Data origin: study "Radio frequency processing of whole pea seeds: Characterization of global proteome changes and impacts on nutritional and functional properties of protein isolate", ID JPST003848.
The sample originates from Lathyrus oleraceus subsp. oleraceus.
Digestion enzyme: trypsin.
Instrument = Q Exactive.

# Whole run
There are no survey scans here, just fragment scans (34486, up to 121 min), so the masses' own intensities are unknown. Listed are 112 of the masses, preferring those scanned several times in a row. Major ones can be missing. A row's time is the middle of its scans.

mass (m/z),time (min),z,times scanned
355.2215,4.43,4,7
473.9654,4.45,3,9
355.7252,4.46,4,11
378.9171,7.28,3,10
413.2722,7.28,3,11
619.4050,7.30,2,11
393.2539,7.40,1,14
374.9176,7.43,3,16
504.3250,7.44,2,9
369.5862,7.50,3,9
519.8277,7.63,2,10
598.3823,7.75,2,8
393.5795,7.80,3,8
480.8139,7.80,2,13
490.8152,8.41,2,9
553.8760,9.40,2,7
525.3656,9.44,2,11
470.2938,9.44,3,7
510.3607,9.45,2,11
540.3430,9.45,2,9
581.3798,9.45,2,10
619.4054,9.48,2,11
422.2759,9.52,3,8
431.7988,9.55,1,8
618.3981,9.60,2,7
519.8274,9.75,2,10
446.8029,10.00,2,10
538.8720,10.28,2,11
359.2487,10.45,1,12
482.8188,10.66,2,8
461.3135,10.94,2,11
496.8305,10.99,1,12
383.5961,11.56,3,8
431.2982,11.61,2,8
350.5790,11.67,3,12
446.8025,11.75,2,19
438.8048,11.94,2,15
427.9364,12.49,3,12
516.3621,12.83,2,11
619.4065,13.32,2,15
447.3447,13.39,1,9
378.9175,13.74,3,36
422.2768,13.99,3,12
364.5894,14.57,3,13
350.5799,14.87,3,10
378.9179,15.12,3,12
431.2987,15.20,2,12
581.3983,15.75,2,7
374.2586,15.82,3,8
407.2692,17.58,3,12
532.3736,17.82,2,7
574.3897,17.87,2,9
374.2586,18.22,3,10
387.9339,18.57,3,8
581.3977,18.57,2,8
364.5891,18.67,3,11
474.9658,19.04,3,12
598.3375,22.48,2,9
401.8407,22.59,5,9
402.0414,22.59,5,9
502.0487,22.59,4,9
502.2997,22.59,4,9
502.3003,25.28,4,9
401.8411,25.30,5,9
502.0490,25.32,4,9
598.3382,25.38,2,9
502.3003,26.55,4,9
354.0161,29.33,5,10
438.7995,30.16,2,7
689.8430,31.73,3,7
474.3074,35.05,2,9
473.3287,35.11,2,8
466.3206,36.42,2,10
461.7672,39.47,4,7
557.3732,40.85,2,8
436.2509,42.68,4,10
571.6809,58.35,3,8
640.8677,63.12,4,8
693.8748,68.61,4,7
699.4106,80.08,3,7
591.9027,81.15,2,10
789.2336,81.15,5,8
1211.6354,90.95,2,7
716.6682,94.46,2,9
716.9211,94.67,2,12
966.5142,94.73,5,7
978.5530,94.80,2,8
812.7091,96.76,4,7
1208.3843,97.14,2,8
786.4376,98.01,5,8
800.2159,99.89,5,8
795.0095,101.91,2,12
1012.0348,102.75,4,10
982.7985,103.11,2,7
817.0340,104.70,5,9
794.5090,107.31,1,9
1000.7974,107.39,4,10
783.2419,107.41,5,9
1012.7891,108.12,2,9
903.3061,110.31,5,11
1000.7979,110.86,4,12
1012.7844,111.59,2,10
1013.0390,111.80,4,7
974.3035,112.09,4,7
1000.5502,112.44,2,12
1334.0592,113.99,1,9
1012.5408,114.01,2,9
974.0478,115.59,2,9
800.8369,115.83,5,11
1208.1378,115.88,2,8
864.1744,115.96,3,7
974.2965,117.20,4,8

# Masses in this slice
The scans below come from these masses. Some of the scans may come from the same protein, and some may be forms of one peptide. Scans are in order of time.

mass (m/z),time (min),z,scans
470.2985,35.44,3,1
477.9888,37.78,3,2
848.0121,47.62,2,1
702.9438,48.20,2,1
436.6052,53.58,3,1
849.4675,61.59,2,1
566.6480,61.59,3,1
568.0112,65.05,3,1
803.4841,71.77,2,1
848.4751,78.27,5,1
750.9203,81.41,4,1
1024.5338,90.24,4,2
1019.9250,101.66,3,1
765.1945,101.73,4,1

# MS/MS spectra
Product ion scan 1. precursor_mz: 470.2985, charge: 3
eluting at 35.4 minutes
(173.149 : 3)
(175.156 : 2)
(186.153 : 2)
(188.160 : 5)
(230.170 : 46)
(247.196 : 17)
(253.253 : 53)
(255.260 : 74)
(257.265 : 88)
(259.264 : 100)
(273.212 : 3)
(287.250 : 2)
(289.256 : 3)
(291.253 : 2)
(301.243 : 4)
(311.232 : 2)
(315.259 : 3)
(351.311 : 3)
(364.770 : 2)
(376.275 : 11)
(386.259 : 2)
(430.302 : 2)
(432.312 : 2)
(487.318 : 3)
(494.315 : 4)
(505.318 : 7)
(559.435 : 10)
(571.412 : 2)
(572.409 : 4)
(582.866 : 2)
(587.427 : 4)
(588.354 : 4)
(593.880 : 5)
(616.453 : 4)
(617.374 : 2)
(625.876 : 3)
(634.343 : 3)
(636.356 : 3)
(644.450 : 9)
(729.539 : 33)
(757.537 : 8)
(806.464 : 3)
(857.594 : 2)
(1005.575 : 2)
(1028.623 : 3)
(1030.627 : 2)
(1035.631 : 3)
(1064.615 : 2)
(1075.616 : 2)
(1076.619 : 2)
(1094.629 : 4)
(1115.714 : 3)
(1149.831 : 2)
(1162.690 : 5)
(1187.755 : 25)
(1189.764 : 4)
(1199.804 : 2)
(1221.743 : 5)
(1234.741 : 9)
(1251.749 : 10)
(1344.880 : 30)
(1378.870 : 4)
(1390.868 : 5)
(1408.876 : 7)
Possible identities: not identified

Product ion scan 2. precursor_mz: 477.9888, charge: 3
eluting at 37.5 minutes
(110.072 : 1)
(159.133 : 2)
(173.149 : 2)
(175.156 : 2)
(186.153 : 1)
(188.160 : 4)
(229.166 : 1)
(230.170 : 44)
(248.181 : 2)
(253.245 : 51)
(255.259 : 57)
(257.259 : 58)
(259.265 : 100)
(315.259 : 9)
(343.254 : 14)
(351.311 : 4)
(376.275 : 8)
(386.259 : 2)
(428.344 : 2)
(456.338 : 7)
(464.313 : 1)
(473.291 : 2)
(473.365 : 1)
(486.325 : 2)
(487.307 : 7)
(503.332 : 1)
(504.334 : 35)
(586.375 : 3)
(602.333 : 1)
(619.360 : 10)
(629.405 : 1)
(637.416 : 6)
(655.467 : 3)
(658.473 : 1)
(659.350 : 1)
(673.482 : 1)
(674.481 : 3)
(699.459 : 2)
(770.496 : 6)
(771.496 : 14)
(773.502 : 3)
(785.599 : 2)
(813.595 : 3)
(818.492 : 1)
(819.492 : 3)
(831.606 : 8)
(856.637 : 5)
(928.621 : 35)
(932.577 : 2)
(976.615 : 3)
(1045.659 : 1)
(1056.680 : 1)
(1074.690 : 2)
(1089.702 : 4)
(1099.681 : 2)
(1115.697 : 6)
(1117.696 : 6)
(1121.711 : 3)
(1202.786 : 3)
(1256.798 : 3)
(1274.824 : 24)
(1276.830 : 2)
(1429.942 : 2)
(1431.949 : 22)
Possible identities: no confident match

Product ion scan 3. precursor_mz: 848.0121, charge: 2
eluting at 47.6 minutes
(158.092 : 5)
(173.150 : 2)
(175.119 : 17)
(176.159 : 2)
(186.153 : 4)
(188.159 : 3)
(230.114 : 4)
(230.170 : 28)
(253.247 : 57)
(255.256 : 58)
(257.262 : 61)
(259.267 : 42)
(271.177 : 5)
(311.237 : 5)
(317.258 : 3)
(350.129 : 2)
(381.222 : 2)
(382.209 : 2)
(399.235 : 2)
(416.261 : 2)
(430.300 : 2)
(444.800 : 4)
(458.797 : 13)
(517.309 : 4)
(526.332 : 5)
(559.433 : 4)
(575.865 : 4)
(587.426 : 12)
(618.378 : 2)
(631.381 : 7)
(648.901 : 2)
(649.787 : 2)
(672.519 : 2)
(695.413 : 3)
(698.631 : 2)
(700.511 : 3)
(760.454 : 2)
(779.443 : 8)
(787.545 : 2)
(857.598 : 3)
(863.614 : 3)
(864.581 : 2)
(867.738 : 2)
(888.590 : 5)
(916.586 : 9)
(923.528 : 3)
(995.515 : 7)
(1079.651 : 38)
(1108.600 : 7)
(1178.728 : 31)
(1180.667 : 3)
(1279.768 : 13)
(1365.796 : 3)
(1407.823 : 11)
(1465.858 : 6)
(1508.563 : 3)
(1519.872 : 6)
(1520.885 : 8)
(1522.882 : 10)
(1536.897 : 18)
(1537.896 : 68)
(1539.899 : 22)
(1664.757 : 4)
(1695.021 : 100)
Possible identities:
1. [TMT6plex]-K[TMT6plex]ISEYVTQLR: 99%
Interpreted peaks:
(158.092 : 5) "y1-NH3"
(173.150 : 2) "?"
(175.119 : 17) "y1"
(176.159 : 2) "?"
(186.153 : 4) "?"
(188.159 : 3) "?"
(230.114 : 4) "?"
(230.170 : 28) "whole tag"
(253.247 : 57) "?"
(255.256 : 58) "?"
(257.262 : 61) "?"
(259.267 : 42) "?"
(271.177 : 5) "y2-NH3"
(311.237 : 5) "?"
(317.258 : 3) "?"
(350.129 : 2) "?"
(381.222 : 2) "y6-H2O++"
(382.209 : 2) "?"
(399.235 : 2) "y3-NH3"
(416.261 : 2) "y3"
(430.300 : 2) "?"
(444.800 : 4) "?"
(458.797 : 13) "?"
(517.309 : 4) "y4"
(526.332 : 5) "?"
(559.433 : 4) "a1"
(575.865 : 4) "?"
(587.426 : 12) "b1"
(618.378 : 2) "?"
(631.381 : 7) "b7-H2O++"
(648.901 : 2) "?"
(649.787 : 2) "?"
(672.519 : 2) "a2"
(695.413 : 3) "b8-H2O++"
(698.631 : 2) "?"
(700.511 : 3) "b2"
(760.454 : 2) "?"
(779.443 : 8) "y6"
(787.545 : 2) "b3"
(857.598 : 3) "?"
(863.614 : 3) "?"
(864.581 : 2) "?"
(867.738 : 2) "?"
(888.590 : 5) "a4"
(916.586 : 9) "b4"
(923.528 : 3) "?"
(995.515 : 7) "y8"
(1079.651 : 38) "b5"
(1108.600 : 7) "y9"
(1178.728 : 31) "b6"
(1180.667 : 3) "?"
(1279.768 : 13) "b7"
(1365.796 : 3) "?"
(1407.823 : 11) "b8"
(1465.858 : 6) "?"
(1508.563 : 3) "?"
(1519.872 : 6) "?"
(1520.885 : 8) "?"
(1522.882 : 10) "?"
(1536.897 : 18) "?"
(1537.896 : 68) "?"
(1539.899 : 22) "?"
(1664.757 : 4) "?"
(1695.021 : 100) "precursor"

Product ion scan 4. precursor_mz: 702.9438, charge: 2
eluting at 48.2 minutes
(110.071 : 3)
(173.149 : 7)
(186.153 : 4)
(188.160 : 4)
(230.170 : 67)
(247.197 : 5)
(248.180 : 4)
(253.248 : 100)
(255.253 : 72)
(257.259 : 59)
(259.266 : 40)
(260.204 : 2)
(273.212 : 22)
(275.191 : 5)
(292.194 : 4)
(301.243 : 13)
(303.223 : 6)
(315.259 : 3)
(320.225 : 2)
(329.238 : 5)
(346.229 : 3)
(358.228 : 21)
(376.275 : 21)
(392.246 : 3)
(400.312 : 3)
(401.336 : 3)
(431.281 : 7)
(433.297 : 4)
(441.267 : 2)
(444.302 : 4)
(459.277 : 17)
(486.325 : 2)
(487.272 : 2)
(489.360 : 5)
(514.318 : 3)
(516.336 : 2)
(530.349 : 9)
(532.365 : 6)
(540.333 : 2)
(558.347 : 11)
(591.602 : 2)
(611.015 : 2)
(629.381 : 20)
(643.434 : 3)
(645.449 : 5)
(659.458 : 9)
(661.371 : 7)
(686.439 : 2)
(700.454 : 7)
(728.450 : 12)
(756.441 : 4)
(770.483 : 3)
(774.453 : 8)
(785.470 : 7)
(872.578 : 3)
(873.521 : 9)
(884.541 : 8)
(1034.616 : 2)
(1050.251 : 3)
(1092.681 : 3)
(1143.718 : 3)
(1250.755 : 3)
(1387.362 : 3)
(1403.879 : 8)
Possible identities:
1. [TMT6plex]-VGSSTLVVGK[TMT6plex]: 90%
Interpreted peaks:
(110.071 : 3) "?"
(173.149 : 7) "?"
(186.153 : 4) "?"
(188.160 : 4) "?"
(230.170 : 67) "whole tag"
(247.197 : 5) "?"
(248.180 : 4) "?"
(253.248 : 100) "?"
(255.253 : 72) "?"
(257.259 : 59) "?"
(259.266 : 40) "?"
(260.204 : 2) "?"
(273.212 : 22) "?"
(275.191 : 5) "?"
(292.194 : 4) "?"
(301.243 : 13) "a1"
(303.223 : 6) "?"
(315.259 : 3) "?"
(320.225 : 2) "?"
(329.238 : 5) "b1"
(346.229 : 3) "?"
(358.228 : 21) "?"
(376.275 : 21) "y1"
(392.246 : 3) "?"
(400.312 : 3) "?"
(401.336 : 3) "?"
(431.281 : 7) "?"
(433.297 : 4) "y2"
(441.267 : 2) "?"
(444.302 : 4) "?"
(459.277 : 17) "?"
(486.325 : 2) "?"
(487.272 : 2) "?"
(489.360 : 5) "?"
(514.318 : 3) "?"
(516.336 : 2) "?"
(530.349 : 9) "?"
(532.365 : 6) "y3"
(540.333 : 2) "?"
(558.347 : 11) "?"
(591.602 : 2) "?"
(611.015 : 2) "?"
(629.381 : 20) "?"
(643.434 : 3) "?"
(645.449 : 5) "?"
(659.458 : 9) "?"
(661.371 : 7) "b5"
(686.439 : 2) "?"
(700.454 : 7) "?"
(728.450 : 12) "?"
(756.441 : 4) "b6-H2O"
(770.483 : 3) "?"
(774.453 : 8) "b6"
(785.470 : 7) "?"
(872.578 : 3) "?"
(873.521 : 9) "b7"
(884.541 : 8) "?"
(1034.616 : 2) "?"
(1050.251 : 3) "?"
(1092.681 : 3) "?"
(1143.718 : 3) "?"
(1250.755 : 3) "?"
(1387.362 : 3) "?"
(1403.879 : 8) "?"

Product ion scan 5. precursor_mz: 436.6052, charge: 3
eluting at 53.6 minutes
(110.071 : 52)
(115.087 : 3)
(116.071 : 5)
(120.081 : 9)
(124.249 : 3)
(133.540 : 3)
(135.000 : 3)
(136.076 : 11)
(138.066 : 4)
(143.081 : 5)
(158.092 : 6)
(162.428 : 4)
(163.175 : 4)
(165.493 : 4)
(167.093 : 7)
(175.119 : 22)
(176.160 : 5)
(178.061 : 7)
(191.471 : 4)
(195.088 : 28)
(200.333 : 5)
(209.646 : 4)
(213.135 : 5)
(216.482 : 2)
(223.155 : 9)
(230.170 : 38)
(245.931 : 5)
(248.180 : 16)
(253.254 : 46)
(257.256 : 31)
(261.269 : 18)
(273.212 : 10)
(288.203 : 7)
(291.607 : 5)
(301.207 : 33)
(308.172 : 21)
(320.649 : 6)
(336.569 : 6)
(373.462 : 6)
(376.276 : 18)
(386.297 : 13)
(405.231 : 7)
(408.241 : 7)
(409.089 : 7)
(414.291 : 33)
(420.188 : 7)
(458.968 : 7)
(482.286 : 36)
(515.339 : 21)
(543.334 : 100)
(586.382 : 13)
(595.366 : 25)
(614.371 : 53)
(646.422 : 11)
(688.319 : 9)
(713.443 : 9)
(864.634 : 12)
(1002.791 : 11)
Possible identities:
1. [TMT6plex]-ALEAVIGHLR: 99%
Interpreted peaks:
(110.071 : 52) "immonium H"
(115.087 : 3) "?"
(116.071 : 5) "?"
(120.081 : 9) "?"
(124.249 : 3) "?"
(133.540 : 3) "?"
(135.000 : 3) "?"
(136.076 : 11) "?"
(138.066 : 4) "?"
(143.081 : 5) "?"
(158.092 : 6) "y1-NH3"
(162.428 : 4) "?"
(163.175 : 4) "?"
(165.493 : 4) "?"
(167.093 : 7) "int. GH-CO"
(175.119 : 22) "y1"
(176.160 : 5) "?"
(178.061 : 7) "?"
(191.471 : 4) "?"
(195.088 : 28) "int. GH"
(200.333 : 5) "?"
(209.646 : 4) "?"
(213.135 : 5) "y3++"
(216.482 : 2) "?"
(223.155 : 9) "?"
(230.170 : 38) "whole tag"
(245.931 : 5) "?"
(248.180 : 16) "?"
(253.254 : 46) "?"
(257.256 : 31) "?"
(261.269 : 18) "?"
(273.212 : 10) "a1"
(288.203 : 7) "y2"
(291.607 : 5) "?"
(301.207 : 33) "b1"
(308.172 : 21) "int. IGH"
(320.649 : 6) "?"
(336.569 : 6) "?"
(373.462 : 6) "?"
(376.276 : 18) "?"
(386.297 : 13) "a2"
(405.231 : 7) "?"
(408.241 : 7) "?"
(409.089 : 7) "?"
(414.291 : 33) "b2"
(420.188 : 7) "?"
(458.968 : 7) "?"
(482.286 : 36) "y4"
(515.339 : 21) "a3"
(543.334 : 100) "b3"
(586.382 : 13) "?"
(595.366 : 25) "y5"
(614.371 : 53) "b4"
(646.422 : 11) "?"
(688.319 : 9) "?"
(713.443 : 9) "b5"
(864.634 : 12) "?"
(1002.791 : 11) "?"

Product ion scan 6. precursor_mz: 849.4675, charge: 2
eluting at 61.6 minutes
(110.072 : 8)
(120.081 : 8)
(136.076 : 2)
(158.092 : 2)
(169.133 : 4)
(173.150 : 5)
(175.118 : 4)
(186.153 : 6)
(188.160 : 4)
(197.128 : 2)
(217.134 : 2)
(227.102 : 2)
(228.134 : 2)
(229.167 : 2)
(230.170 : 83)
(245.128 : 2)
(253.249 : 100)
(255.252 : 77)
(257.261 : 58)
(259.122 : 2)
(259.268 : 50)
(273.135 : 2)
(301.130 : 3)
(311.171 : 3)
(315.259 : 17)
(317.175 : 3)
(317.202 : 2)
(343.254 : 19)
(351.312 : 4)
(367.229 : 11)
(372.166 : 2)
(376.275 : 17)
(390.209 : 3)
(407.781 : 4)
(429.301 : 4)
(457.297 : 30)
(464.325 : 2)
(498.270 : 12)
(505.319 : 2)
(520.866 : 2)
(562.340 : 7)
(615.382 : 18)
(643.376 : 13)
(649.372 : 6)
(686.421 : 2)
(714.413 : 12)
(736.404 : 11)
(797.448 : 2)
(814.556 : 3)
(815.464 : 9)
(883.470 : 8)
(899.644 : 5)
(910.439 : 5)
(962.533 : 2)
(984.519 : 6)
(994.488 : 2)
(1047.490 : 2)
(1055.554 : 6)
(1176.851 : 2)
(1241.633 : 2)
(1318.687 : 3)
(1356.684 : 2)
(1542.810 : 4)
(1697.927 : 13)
Possible identities:
1. [TMT6plex]-LNWATFSSGEK[TMT6plex]: 99%
Interpreted peaks:
(110.072 : 8) "?"
(120.081 : 8) "immonium F"
(136.076 : 2) "?"
(158.092 : 2) "?"
(169.133 : 4) "?"
(173.150 : 5) "?"
(175.118 : 4) "?"
(186.153 : 6) "?"
(188.160 : 4) "?"
(197.128 : 2) "?"
(217.134 : 2) "?"
(227.102 : 2) "?"
(228.134 : 2) "?"
(229.167 : 2) "?"
(230.170 : 83) "whole tag"
(245.128 : 2) "?"
(253.249 : 100) "?"
(255.252 : 77) "?"
(257.261 : 58) "?"
(259.122 : 2) "?"
(259.268 : 50) "?"
(273.135 : 2) "?"
(301.130 : 3) "?"
(311.171 : 3) "?"
(315.259 : 17) "a1"
(317.175 : 3) "?"
(317.202 : 2) "?"
(343.254 : 19) "b1"
(351.312 : 4) "?"
(367.229 : 11) "?"
(372.166 : 2) "int. NWA"
(376.275 : 17) "y1"
(390.209 : 3) "?"
(407.781 : 4) "?"
(429.301 : 4) "a2"
(457.297 : 30) "b2"
(464.325 : 2) "?"
(498.270 : 12) "?"
(505.319 : 2) "y2"
(520.866 : 2) "?"
(562.340 : 7) "y3"
(615.382 : 18) "a3"
(643.376 : 13) "b3"
(649.372 : 6) "y4"
(686.421 : 2) "a4"
(714.413 : 12) "b4"
(736.404 : 11) "y5"
(797.448 : 2) "b5-H2O"
(814.556 : 3) "?"
(815.464 : 9) "b5"
(883.470 : 8) "y6"
(899.644 : 5) "?"
(910.439 : 5) "?"
(962.533 : 2) "b6"
(984.519 : 6) "y7"
(994.488 : 2) "?"
(1047.490 : 2) "?"
(1055.554 : 6) "y8"
(1176.851 : 2) "?"
(1241.633 : 2) "y9"
(1318.687 : 3) "?"
(1356.684 : 2) "?"
(1542.810 : 4) "?"
(1697.927 : 13) "precursor"

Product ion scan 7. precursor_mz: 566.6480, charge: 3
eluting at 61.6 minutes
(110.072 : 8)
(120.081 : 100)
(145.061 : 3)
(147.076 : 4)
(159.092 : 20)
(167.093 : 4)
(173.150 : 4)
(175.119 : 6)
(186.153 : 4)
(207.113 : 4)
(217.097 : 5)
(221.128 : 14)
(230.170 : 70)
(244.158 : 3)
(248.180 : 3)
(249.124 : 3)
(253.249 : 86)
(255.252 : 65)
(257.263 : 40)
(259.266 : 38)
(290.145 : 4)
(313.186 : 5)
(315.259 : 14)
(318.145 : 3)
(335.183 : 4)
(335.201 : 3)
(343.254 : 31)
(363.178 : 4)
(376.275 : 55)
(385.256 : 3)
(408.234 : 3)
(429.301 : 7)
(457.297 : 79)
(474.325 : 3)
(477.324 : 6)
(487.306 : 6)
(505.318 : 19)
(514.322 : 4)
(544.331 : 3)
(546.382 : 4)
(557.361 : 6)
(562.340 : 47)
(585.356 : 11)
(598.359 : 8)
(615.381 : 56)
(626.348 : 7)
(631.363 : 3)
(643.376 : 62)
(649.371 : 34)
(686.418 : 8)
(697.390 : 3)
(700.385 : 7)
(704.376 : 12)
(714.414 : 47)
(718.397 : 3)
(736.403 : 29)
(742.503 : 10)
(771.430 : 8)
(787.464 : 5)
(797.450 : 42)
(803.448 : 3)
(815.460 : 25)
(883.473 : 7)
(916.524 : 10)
Same neutral mass as scan 6, in a different charge state and at about the same time. The peaks in common include that scan's b4, b5, y1, y2, y3, y4, y5 and y6.
Possible identities:
1. [TMT6plex]-LNWATFSSGEK[TMT6plex]: 99%
Interpreted peaks:
(110.072 : 8) "?"
(120.081 : 100) "immonium F"
(145.061 : 3) "int. SG"
(147.076 : 4) "?"
(159.092 : 20) "immonium W"
(167.093 : 4) "?"
(173.150 : 4) "?"
(175.119 : 6) "?"
(186.153 : 4) "?"
(207.113 : 4) "?"
(217.097 : 5) "?"
(221.128 : 14) "int. TF-CO"
(230.170 : 70) "whole tag"
(244.158 : 3) "y2-H2O++"
(248.180 : 3) "?"
(249.124 : 3) "int. TF"
(253.249 : 86) "?"
(255.252 : 65) "?"
(257.263 : 40) "?"
(259.266 : 38) "?"
(290.145 : 4) "?"
(313.186 : 5) "?"
(315.259 : 14) "a1"
(318.145 : 3) "?"
(335.183 : 4) "?"
(335.201 : 3) "?"
(343.254 : 31) "b1"
(363.178 : 4) "?"
(376.275 : 55) "y1"
(385.256 : 3) "?"
(408.234 : 3) "?"
(429.301 : 7) "a2"
(457.297 : 79) "b2"
(474.325 : 3) "?"
(477.324 : 6) "?"
(487.306 : 6) "y2-H2O"
(505.318 : 19) "y2"
(514.322 : 4) "?"
(544.331 : 3) "y3-H2O"
(546.382 : 4) "?"
(557.361 : 6) "?"
(562.340 : 47) "y3"
(585.356 : 11) "?"
(598.359 : 8) "?"
(615.381 : 56) "a3"
(626.348 : 7) "b3-NH3"
(631.363 : 3) "y4-H2O"
(643.376 : 62) "b3"
(649.371 : 34) "y4"
(686.418 : 8) "a4"
(697.390 : 3) "b4-NH3"
(700.385 : 7) "?"
(704.376 : 12) "?"
(714.414 : 47) "b4"
(718.397 : 3) "y5-H2O"
(736.403 : 29) "y5"
(742.503 : 10) "?"
(771.430 : 8) "?"
(787.464 : 5) "a5"
(797.450 : 42) "b5-H2O"
(803.448 : 3) "?"
(815.460 : 25) "b5"
(883.473 : 7) "y6"
(916.524 : 10) "?"

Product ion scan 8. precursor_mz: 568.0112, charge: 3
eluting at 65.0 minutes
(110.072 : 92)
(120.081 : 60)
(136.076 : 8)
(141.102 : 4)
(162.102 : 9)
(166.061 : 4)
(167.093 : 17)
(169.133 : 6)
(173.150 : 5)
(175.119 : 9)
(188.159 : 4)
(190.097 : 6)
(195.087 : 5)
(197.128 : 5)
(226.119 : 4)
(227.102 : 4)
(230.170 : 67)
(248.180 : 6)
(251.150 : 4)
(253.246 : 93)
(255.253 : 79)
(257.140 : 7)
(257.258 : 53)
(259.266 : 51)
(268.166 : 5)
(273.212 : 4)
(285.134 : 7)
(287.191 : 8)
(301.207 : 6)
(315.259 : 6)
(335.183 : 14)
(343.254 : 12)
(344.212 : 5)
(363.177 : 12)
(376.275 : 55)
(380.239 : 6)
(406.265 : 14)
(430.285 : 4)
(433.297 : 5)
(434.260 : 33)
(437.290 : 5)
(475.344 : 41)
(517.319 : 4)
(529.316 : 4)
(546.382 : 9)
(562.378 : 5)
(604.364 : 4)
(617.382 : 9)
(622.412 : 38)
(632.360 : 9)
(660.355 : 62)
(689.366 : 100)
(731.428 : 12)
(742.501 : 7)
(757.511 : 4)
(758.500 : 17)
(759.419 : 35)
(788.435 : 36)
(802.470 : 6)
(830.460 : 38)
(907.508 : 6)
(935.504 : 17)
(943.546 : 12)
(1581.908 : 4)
Possible identities:
1. [TMT6plex]-GFPEVALHFVK[TMT6plex]: 99%
Interpreted peaks:
(110.072 : 92) "immonium H"
(120.081 : 60) "immonium F"
(136.076 : 8) "?"
(141.102 : 4) "?"
(162.102 : 9) "?"
(166.061 : 4) "?"
(167.093 : 17) "?"
(169.133 : 6) "?"
(173.150 : 5) "?"
(175.119 : 9) "?"
(188.159 : 4) "?"
(190.097 : 6) "?"
(195.087 : 5) "?"
(197.128 : 5) "?"
(226.119 : 4) "?"
(227.102 : 4) "?"
(230.170 : 67) "whole tag"
(248.180 : 6) "?"
(251.150 : 4) "?"
(253.246 : 93) "?"
(255.253 : 79) "?"
(257.140 : 7) "?"
(257.258 : 53) "?"
(259.266 : 51) "?"
(268.166 : 5) "?"
(273.212 : 4) "?"
(285.134 : 7) "?"
(287.191 : 8) "b1"
(301.207 : 6) "?"
(315.259 : 6) "?"
(335.183 : 14) "?"
(343.254 : 12) "?"
(344.212 : 5) "?"
(363.177 : 12) "?"
(376.275 : 55) "y1"
(380.239 : 6) "y4++"
(406.265 : 14) "a2"
(430.285 : 4) "?"
(433.297 : 5) "?"
(434.260 : 33) "b2"
(437.290 : 5) "?"
(475.344 : 41) "y2"
(517.319 : 4) "?"
(529.316 : 4) "?"
(546.382 : 9) "?"
(562.378 : 5) "?"
(604.364 : 4) "?"
(617.382 : 9) "?"
(622.412 : 38) "y3"
(632.360 : 9) "a4"
(660.355 : 62) "b4"
(689.366 : 100) "?"
(731.428 : 12) "a5"
(742.501 : 7) "?"
(757.511 : 4) "?"
(758.500 : 17) "?"
(759.419 : 35) "b5"
(788.435 : 36) "?"
(802.470 : 6) "a6"
(830.460 : 38) "b6"
(907.508 : 6) "?"
(935.504 : 17) "?"
(943.546 : 12) "b7"
(1581.908 : 4) "?"

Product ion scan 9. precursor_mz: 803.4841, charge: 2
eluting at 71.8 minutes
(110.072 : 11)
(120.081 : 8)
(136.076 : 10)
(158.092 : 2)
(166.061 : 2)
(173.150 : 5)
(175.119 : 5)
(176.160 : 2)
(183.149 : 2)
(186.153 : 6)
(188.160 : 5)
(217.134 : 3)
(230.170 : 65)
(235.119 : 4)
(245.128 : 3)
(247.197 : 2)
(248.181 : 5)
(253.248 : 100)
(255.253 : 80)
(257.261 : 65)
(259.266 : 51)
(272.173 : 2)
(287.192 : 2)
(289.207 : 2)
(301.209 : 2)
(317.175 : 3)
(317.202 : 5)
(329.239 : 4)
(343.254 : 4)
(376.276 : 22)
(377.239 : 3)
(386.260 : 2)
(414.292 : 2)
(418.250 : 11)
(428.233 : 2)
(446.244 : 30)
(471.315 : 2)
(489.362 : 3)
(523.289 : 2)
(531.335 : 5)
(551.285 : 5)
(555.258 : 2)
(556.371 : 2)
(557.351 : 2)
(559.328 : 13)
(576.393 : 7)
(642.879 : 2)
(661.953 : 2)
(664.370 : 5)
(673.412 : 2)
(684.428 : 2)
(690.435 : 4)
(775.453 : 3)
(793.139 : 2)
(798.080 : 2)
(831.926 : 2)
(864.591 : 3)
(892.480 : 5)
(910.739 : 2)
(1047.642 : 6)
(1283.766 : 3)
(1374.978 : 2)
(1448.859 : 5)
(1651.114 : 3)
Possible identities:
1. [TMT6plex]-SELPFLNSLK[TMT6plex]: 99%
Interpreted peaks:
(110.072 : 11) "?"
(120.081 : 8) "immonium F"
(136.076 : 10) "?"
(158.092 : 2) "?"
(166.061 : 2) "?"
(173.150 : 5) "?"
(175.119 : 5) "?"
(176.160 : 2) "?"
(183.149 : 2) "?"
(186.153 : 6) "?"
(188.160 : 5) "?"
(217.134 : 3) "?"
(230.170 : 65) "whole tag"
(235.119 : 4) "?"
(245.128 : 3) "?"
(247.197 : 2) "?"
(248.181 : 5) "?"
(253.248 : 100) "?"
(255.253 : 80) "?"
(257.261 : 65) "?"
(259.266 : 51) "?"
(272.173 : 2) "?"
(287.192 : 2) "?"
(289.207 : 2) "a1"
(301.209 : 2) "?"
(317.175 : 3) "?"
(317.202 : 5) "b1"
(329.239 : 4) "?"
(343.254 : 4) "?"
(376.276 : 22) "y1"
(377.239 : 3) "?"
(386.260 : 2) "?"
(414.292 : 2) "?"
(418.250 : 11) "a2"
(428.233 : 2) "b2-H2O"
(446.244 : 30) "b2"
(471.315 : 2) "?"
(489.362 : 3) "y2"
(523.289 : 2) "?"
(531.335 : 5) "a3"
(551.285 : 5) "?"
(555.258 : 2) "?"
(556.371 : 2) "?"
(557.351 : 2) "?"
(559.328 : 13) "b3"
(576.393 : 7) "y3"
(642.879 : 2) "?"
(661.953 : 2) "?"
(664.370 : 5) "?"
(673.412 : 2) "y4-NH3"
(684.428 : 2) "?"
(690.435 : 4) "y4"
(775.453 : 3) "?"
(793.139 : 2) "?"
(798.080 : 2) "?"
(831.926 : 2) "?"
(864.591 : 3) "?"
(892.480 : 5) "?"
(910.739 : 2) "?"
(1047.642 : 6) "y7"
(1283.766 : 3) "?"
(1374.978 : 2) "?"
(1448.859 : 5) "?"
(1651.114 : 3) "?"

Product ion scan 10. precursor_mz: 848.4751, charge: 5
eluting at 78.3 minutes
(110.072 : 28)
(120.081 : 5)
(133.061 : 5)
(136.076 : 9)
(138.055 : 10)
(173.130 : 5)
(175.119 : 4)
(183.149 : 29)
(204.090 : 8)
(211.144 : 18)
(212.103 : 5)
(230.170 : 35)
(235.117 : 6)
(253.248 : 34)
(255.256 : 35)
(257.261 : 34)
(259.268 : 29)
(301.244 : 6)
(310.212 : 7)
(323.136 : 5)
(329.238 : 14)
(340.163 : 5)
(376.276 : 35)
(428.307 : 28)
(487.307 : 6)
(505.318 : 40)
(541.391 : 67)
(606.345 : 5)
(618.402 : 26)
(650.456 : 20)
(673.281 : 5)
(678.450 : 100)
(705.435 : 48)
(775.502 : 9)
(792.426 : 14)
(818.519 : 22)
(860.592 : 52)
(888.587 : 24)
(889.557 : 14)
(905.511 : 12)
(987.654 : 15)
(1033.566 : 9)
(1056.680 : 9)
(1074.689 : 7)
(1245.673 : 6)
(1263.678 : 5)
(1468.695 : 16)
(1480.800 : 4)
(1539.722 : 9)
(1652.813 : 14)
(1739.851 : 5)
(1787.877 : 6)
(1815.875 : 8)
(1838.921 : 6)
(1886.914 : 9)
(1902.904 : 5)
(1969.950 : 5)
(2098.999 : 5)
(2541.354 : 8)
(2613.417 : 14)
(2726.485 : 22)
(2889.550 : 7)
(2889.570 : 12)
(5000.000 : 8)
Possible identities:
1. [TMT6plex]-VVLHPIVSPPSEFDHEK[TMT6plex]GDALYAM[Oxidation]ELALSLEK[TMT6plex]: 90%
Interpreted peaks:
(110.072 : 28) "immonium H"
(120.081 : 5) "immonium F"
(133.061 : 5) "?"
(136.076 : 9) "immonium Y"
(138.055 : 10) "?"
(173.130 : 5) "?"
(175.119 : 4) "?"
(183.149 : 29) "int. PI-CO"
(204.090 : 8) "?"
(211.144 : 18) "int. PI"
(212.103 : 5) "?"
(230.170 : 35) "whole tag"
(235.117 : 6) "int. HP"
(253.248 : 34) "?"
(255.256 : 35) "?"
(257.261 : 34) "?"
(259.268 : 29) "?"
(301.244 : 6) "a1"
(310.212 : 7) "int. PIV"
(323.136 : 5) "?"
(329.238 : 14) "b1"
(340.163 : 5) "?"
(376.276 : 35) "y1"
(428.307 : 28) "b2"
(487.307 : 6) "y2-H2O"
(505.318 : 40) "y2"
(541.391 : 67) "b3"
(606.345 : 5) "?"
(618.402 : 26) "y3"
(650.456 : 20) "a4"
(673.281 : 5) "int. PPSEFD"
(678.450 : 100) "b4"
(705.435 : 48) "y4"
(775.502 : 9) "b5"
(792.426 : 14) "?"
(818.519 : 22) "y5"
(860.592 : 52) "a6"
(888.587 : 24) "b6"
(889.557 : 14) "y6"
(905.511 : 12) "?"
(987.654 : 15) "b7"
(1033.566 : 9) "?"
(1056.680 : 9) "b8-H2O"
(1074.689 : 7) "b8"
(1245.673 : 6) "?"
(1263.678 : 5) "?"
(1468.695 : 16) "?"
(1480.800 : 4) "b23++"
(1539.722 : 9) "?"
(1652.813 : 14) "?"
(1739.851 : 5) "?"
(1787.877 : 6) "?"
(1815.875 : 8) "?"
(1838.921 : 6) "?"
(1886.914 : 9) "?"
(1902.904 : 5) "?"
(1969.950 : 5) "?"
(2098.999 : 5) "?"
(2541.354 : 8) "?"
(2613.417 : 14) "b20"
(2726.485 : 22) "b21"
(2889.550 : 7) "b22"
(2889.570 : 12) "?"
(5000.000 : 8) "?"

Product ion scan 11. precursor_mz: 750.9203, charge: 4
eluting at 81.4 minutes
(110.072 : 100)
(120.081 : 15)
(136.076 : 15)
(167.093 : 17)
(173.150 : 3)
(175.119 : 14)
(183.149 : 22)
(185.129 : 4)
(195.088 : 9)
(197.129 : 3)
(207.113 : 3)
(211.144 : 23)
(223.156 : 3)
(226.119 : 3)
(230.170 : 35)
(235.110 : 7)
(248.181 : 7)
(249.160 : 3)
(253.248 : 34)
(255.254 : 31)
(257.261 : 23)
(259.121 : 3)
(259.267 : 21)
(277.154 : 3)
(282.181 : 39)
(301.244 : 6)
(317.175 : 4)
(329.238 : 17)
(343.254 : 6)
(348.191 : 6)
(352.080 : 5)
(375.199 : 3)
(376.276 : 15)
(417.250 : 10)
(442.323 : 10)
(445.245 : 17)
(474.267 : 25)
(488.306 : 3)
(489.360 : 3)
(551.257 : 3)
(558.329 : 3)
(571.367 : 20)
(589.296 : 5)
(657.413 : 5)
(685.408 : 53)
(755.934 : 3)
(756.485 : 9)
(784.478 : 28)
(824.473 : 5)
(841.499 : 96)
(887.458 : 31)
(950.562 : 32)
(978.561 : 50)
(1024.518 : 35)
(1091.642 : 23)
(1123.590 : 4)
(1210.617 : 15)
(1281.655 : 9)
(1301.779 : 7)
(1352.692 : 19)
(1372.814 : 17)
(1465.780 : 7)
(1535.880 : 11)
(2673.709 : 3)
Possible identities:
1. [TMT6plex]-VLENVGHLPLAYIAASVHGLQDVAER: 99%
Interpreted peaks:
(110.072 : 100) "immonium H"
(120.081 : 15) "?"
(136.076 : 15) "immonium Y"
(167.093 : 17) "int. GH-CO"
(173.150 : 3) "?"
(175.119 : 14) "y1"
(183.149 : 22) "int. LP-CO"
(185.129 : 4) "int. LA"
(195.088 : 9) "int. GH"
(197.129 : 3) "?"
(207.113 : 3) "int. AY-CO"
(211.144 : 23) "int. LP"
(223.156 : 3) "?"
(226.119 : 3) "?"
(230.170 : 35) "whole tag"
(235.110 : 7) "int. AY"
(248.181 : 7) "?"
(249.160 : 3) "int. YI-CO"
(253.248 : 34) "?"
(255.254 : 31) "?"
(257.261 : 23) "?"
(259.121 : 3) "?"
(259.267 : 21) "?"
(277.154 : 3) "int. YI"
(282.181 : 39) "int. PLA"
(301.244 : 6) "a1"
(317.175 : 4) "?"
(329.238 : 17) "b1"
(343.254 : 6) "?"
(348.191 : 6) "int. LAY"
(352.080 : 5) "?"
(375.199 : 3) "y3"
(376.276 : 15) "?"
(417.250 : 10) "?"
(442.323 : 10) "b2"
(445.245 : 17) "int. PLAY"
(474.267 : 25) "y4"
(488.306 : 3) "?"
(489.360 : 3) "?"
(551.257 : 3) "?"
(558.329 : 3) "int. PLAYI"
(571.367 : 20) "b3"
(589.296 : 5) "y5"
(657.413 : 5) "a4"
(685.408 : 53) "b4"
(755.934 : 3) "?"
(756.485 : 9) "a5"
(784.478 : 28) "b5"
(824.473 : 5) "b6-NH3"
(841.499 : 96) "b6"
(887.458 : 31) "y8"
(950.562 : 32) "a7"
(978.561 : 50) "b7"
(1024.518 : 35) "y9"
(1091.642 : 23) "b8"
(1123.590 : 4) "y10"
(1210.617 : 15) "y11"
(1281.655 : 9) "y12"
(1301.779 : 7) "b10"
(1352.692 : 19) "y13"
(1372.814 : 17) "b11"
(1465.780 : 7) "y14"
(1535.880 : 11) "b12"
(2673.709 : 3) "?"

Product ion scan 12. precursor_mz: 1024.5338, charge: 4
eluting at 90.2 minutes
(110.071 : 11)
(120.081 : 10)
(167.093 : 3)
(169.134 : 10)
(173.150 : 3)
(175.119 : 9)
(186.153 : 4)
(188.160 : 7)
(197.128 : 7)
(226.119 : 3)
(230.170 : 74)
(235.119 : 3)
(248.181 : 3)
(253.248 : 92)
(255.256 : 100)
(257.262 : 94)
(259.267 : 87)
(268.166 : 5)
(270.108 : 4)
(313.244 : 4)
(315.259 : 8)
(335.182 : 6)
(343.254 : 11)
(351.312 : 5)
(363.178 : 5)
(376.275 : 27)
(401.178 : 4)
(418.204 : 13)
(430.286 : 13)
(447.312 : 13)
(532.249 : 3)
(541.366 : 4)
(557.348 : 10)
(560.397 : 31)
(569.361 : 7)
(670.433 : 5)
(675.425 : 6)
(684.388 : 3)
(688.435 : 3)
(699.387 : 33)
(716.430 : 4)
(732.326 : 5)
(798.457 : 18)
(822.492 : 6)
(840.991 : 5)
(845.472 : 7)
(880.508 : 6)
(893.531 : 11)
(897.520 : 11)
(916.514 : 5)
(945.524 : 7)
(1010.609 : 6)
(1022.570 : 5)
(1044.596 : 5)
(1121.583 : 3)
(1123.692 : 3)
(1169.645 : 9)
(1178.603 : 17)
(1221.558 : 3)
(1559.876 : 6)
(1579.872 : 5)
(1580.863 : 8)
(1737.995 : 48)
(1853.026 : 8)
Possible identities: unknown

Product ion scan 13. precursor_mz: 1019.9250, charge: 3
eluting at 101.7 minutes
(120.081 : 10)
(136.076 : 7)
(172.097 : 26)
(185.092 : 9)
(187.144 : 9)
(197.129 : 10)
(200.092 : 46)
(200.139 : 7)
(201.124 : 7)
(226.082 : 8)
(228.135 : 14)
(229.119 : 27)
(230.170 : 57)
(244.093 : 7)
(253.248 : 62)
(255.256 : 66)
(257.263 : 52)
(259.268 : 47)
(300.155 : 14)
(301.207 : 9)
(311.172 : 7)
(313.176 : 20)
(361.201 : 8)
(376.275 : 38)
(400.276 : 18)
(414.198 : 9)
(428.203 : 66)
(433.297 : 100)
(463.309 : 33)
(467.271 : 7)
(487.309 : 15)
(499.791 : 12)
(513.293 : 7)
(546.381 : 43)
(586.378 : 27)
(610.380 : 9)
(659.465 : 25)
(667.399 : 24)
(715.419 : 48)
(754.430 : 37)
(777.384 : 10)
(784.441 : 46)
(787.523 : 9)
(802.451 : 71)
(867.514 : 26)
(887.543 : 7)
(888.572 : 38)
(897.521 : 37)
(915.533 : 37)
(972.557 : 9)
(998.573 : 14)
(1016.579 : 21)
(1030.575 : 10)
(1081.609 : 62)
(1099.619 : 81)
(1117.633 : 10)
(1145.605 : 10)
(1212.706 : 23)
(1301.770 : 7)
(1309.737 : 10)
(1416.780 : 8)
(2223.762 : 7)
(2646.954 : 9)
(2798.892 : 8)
Possible identities:
1. [TMT6plex]-AVSVESLTTIEGLNIAENVTQLIGK[TMT6plex]: 99%
Interpreted peaks:
(120.081 : 10) "?"
(136.076 : 7) "?"
(172.097 : 26) "?"
(185.092 : 9) "?"
(187.144 : 9) "?"
(197.129 : 10) "?"
(200.092 : 46) "?"
(200.139 : 7) "int. LN-CO"
(201.124 : 7) "int. SL"
(226.082 : 8) "int. EN-H2O"
(228.135 : 14) "int. LN"
(229.119 : 27) "int. VE"
(230.170 : 57) "whole tag"
(244.093 : 7) "int. EN"
(253.248 : 62) "?"
(255.256 : 66) "?"
(257.263 : 52) "?"
(259.268 : 47) "?"
(300.155 : 14) "int. IEG"
(301.207 : 9) "b1"
(311.172 : 7) "?"
(313.176 : 20) "?"
(361.201 : 8) "?"
(376.275 : 38) "y1"
(400.276 : 18) "b2"
(414.198 : 9) "int. EGLN"
(428.203 : 66) "?"
(433.297 : 100) "y2"
(463.309 : 33) "?"
(467.271 : 7) "?"
(487.309 : 15) "b3"
(499.791 : 12) "?"
(513.293 : 7) "?"
(546.381 : 43) "y3"
(586.378 : 27) "b4"
(610.380 : 9) "?"
(659.465 : 25) "y4"
(667.399 : 24) "?"
(715.419 : 48) "b5"
(754.430 : 37) "?"
(777.384 : 10) "?"
(784.441 : 46) "b6-H2O"
(787.523 : 9) "y5"
(802.451 : 71) "b6"
(867.514 : 26) "?"
(887.543 : 7) "a7"
(888.572 : 38) "y6"
(897.521 : 37) "b7-H2O"
(915.533 : 37) "b7"
(972.557 : 9) "?"
(998.573 : 14) "b8-H2O"
(1016.579 : 21) "b8"
(1030.575 : 10) "?"
(1081.609 : 62) "?"
(1099.619 : 81) "b9-H2O"
(1117.633 : 10) "b9"
(1145.605 : 10) "?"
(1212.706 : 23) "b10-H2O"
(1301.770 : 7) "y10"
(1309.737 : 10) "?"
(1416.780 : 8) "b12"
(2223.762 : 7) "?"
(2646.954 : 9) "?"
(2798.892 : 8) "?"

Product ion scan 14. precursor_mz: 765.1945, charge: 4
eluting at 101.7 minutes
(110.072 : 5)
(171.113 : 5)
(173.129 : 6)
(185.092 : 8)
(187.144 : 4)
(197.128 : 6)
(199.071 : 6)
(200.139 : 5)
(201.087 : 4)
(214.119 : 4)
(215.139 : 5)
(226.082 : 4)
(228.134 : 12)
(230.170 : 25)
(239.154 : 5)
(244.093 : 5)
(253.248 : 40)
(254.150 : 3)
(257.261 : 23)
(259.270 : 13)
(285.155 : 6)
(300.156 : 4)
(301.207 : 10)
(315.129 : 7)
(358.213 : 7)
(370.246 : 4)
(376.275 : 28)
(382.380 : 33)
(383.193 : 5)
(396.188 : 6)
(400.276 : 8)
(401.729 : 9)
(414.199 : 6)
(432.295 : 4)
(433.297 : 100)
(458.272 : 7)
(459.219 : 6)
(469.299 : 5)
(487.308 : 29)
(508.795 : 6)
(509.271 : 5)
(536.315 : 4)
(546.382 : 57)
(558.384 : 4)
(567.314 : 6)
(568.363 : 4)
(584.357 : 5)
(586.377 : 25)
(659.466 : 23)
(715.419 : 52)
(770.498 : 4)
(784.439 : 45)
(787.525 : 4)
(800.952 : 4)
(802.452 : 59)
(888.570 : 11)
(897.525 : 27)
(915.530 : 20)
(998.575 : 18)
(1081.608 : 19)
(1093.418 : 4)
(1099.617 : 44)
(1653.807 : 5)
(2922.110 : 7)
Same neutral mass as scan 13, at another charge and at about the same time. Shared peaks include that scan's b6, b7, y1, y2, y3, y4, y5 and y6.
Possible identities:
1. [TMT6plex]-AVSVESLTTIEGLNIAENVTQLIGK[TMT6plex]: 99%
Interpreted peaks:
(110.072 : 5) "?"
(171.113 : 5) "int. GL"
(173.129 : 6) "?"
(185.092 : 8) "?"
(187.144 : 4) "int. LT-CO"
(197.128 : 6) "int. LT-H2O"
(199.071 : 6) "?"
(200.139 : 5) "int. LN-CO"
(201.087 : 4) "int. AE"
(214.119 : 4) "int. NV"
(215.139 : 5) "int. LT"
(226.082 : 4) "int. EN-H2O"
(228.134 : 12) "int. LN"
(230.170 : 25) "whole tag"
(239.154 : 5) "?"
(244.093 : 5) "int. EN"
(253.248 : 40) "?"
(254.150 : 3) "?"
(257.261 : 23) "?"
(259.270 : 13) "?"
(285.155 : 6) "int. GLN"
(300.156 : 4) "int. IEG"
(301.207 : 10) "b1"
(315.129 : 7) "int. AEN"
(358.213 : 7) "?"
(370.246 : 4) "?"
(376.275 : 28) "y1"
(382.380 : 33) "?"
(383.193 : 5) "?"
(396.188 : 6) "?"
(400.276 : 8) "b2"
(401.729 : 9) "?"
(414.199 : 6) "int. EGLN"
(432.295 : 4) "?"
(433.297 : 100) "y2"
(458.272 : 7) "?"
(459.219 : 6) "?"
(469.299 : 5) "b3-H2O"
(487.308 : 29) "b3"
(508.795 : 6) "?"
(509.271 : 5) "?"
(536.315 : 4) "?"
(546.382 : 57) "y3"
(558.384 : 4) "a4"
(567.314 : 6) "?"
(568.363 : 4) "b4-H2O"
(584.357 : 5) "?"
(586.377 : 25) "b4"
(659.466 : 23) "y4"
(715.419 : 52) "b5"
(770.498 : 4) "y5-NH3"
(784.439 : 45) "b6-H2O"
(787.525 : 4) "y5"
(800.952 : 4) "?"
(802.452 : 59) "b6"
(888.570 : 11) "y6"
(897.525 : 27) "b7-H2O"
(915.530 : 20) "b7"
(998.575 : 18) "b8-H2O"
(1081.608 : 19) "?"
(1093.418 : 4) "?"
(1099.617 : 44) "b9-H2O"
(1653.807 : 5) "?"
(2922.110 : 7) "?"

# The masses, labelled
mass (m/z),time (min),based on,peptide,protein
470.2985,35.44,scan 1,no label,-
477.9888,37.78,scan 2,no label,-
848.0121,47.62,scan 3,[TMT6plex]-K[TMT6plex]ISEYVTQLR,Ferritin (A0A9D4W0Q4)
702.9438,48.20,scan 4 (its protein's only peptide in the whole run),[TMT6plex]-VGSSTLVVGK[TMT6plex],Protein EXORDIUM-like 2 (A0A9D4ZV85) (rests on one peptide)
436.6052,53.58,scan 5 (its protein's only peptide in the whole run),[TMT6plex]-ALEAVIGHLR,K Homology domain-containing protein (A0A9D5BLY4) (rests on one peptide)
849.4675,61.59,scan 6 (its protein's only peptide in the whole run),[TMT6plex]-LNWATFSSGEK[TMT6plex],Polyadenylate-binding protein rbp45 (A0A9D4X9B6) (rests on one peptide)
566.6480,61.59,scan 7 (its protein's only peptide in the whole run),[TMT6plex]-LNWATFSSGEK[TMT6plex],Polyadenylate-binding protein rbp45 (A0A9D4X9B6) (rests on one peptide)
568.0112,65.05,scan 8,[TMT6plex]-GFPEVALHFVK[TMT6plex],Coatomer subunit alpha (A0A9D4WCI4)
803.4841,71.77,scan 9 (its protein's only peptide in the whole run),[TMT6plex]-SELPFLNSLK[TMT6plex],V-type proton ATPase subunit a (A0A9D4VTH7) (rests on one peptide)
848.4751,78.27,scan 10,[TMT6plex]-VVLHPIVSPPSEFDHEK[TMT6plex]GDALYAM[Oxidation]ELALSLEK[TMT6plex],Ferritin (A0A9D4W0Q4)
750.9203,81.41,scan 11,[TMT6plex]-VLENVGHLPLAYIAASVHGLQDVAER,Coatomer subunit alpha (A0A9D4WCI4)
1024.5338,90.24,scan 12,no label,-
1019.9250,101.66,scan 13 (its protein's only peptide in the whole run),[TMT6plex]-AVSVESLTTIEGLNIAENVTQLIGK[TMT6plex],Cysteine synthase (A0A9D4VMZ2) (rests on one peptide)
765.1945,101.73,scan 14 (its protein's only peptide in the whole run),[TMT6plex]-AVSVESLTTIEGLNIAENVTQLIGK[TMT6plex],Cysteine synthase (A0A9D4VMZ2) (rests on one peptide)

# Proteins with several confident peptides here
- Scans 3 and 10: 2 peptides of Ferritin (KIW84_076769, A0A9D4W0Q4). These scans cover residues 153-184 and 223-232 of its 250 residues.
- Scans 8 and 11: 2 peptides of Coatomer subunit alpha (KIW84_064712, A0A9D4WCI4). These scans cover residues 634-644 and 749-774 of its 1218 residues.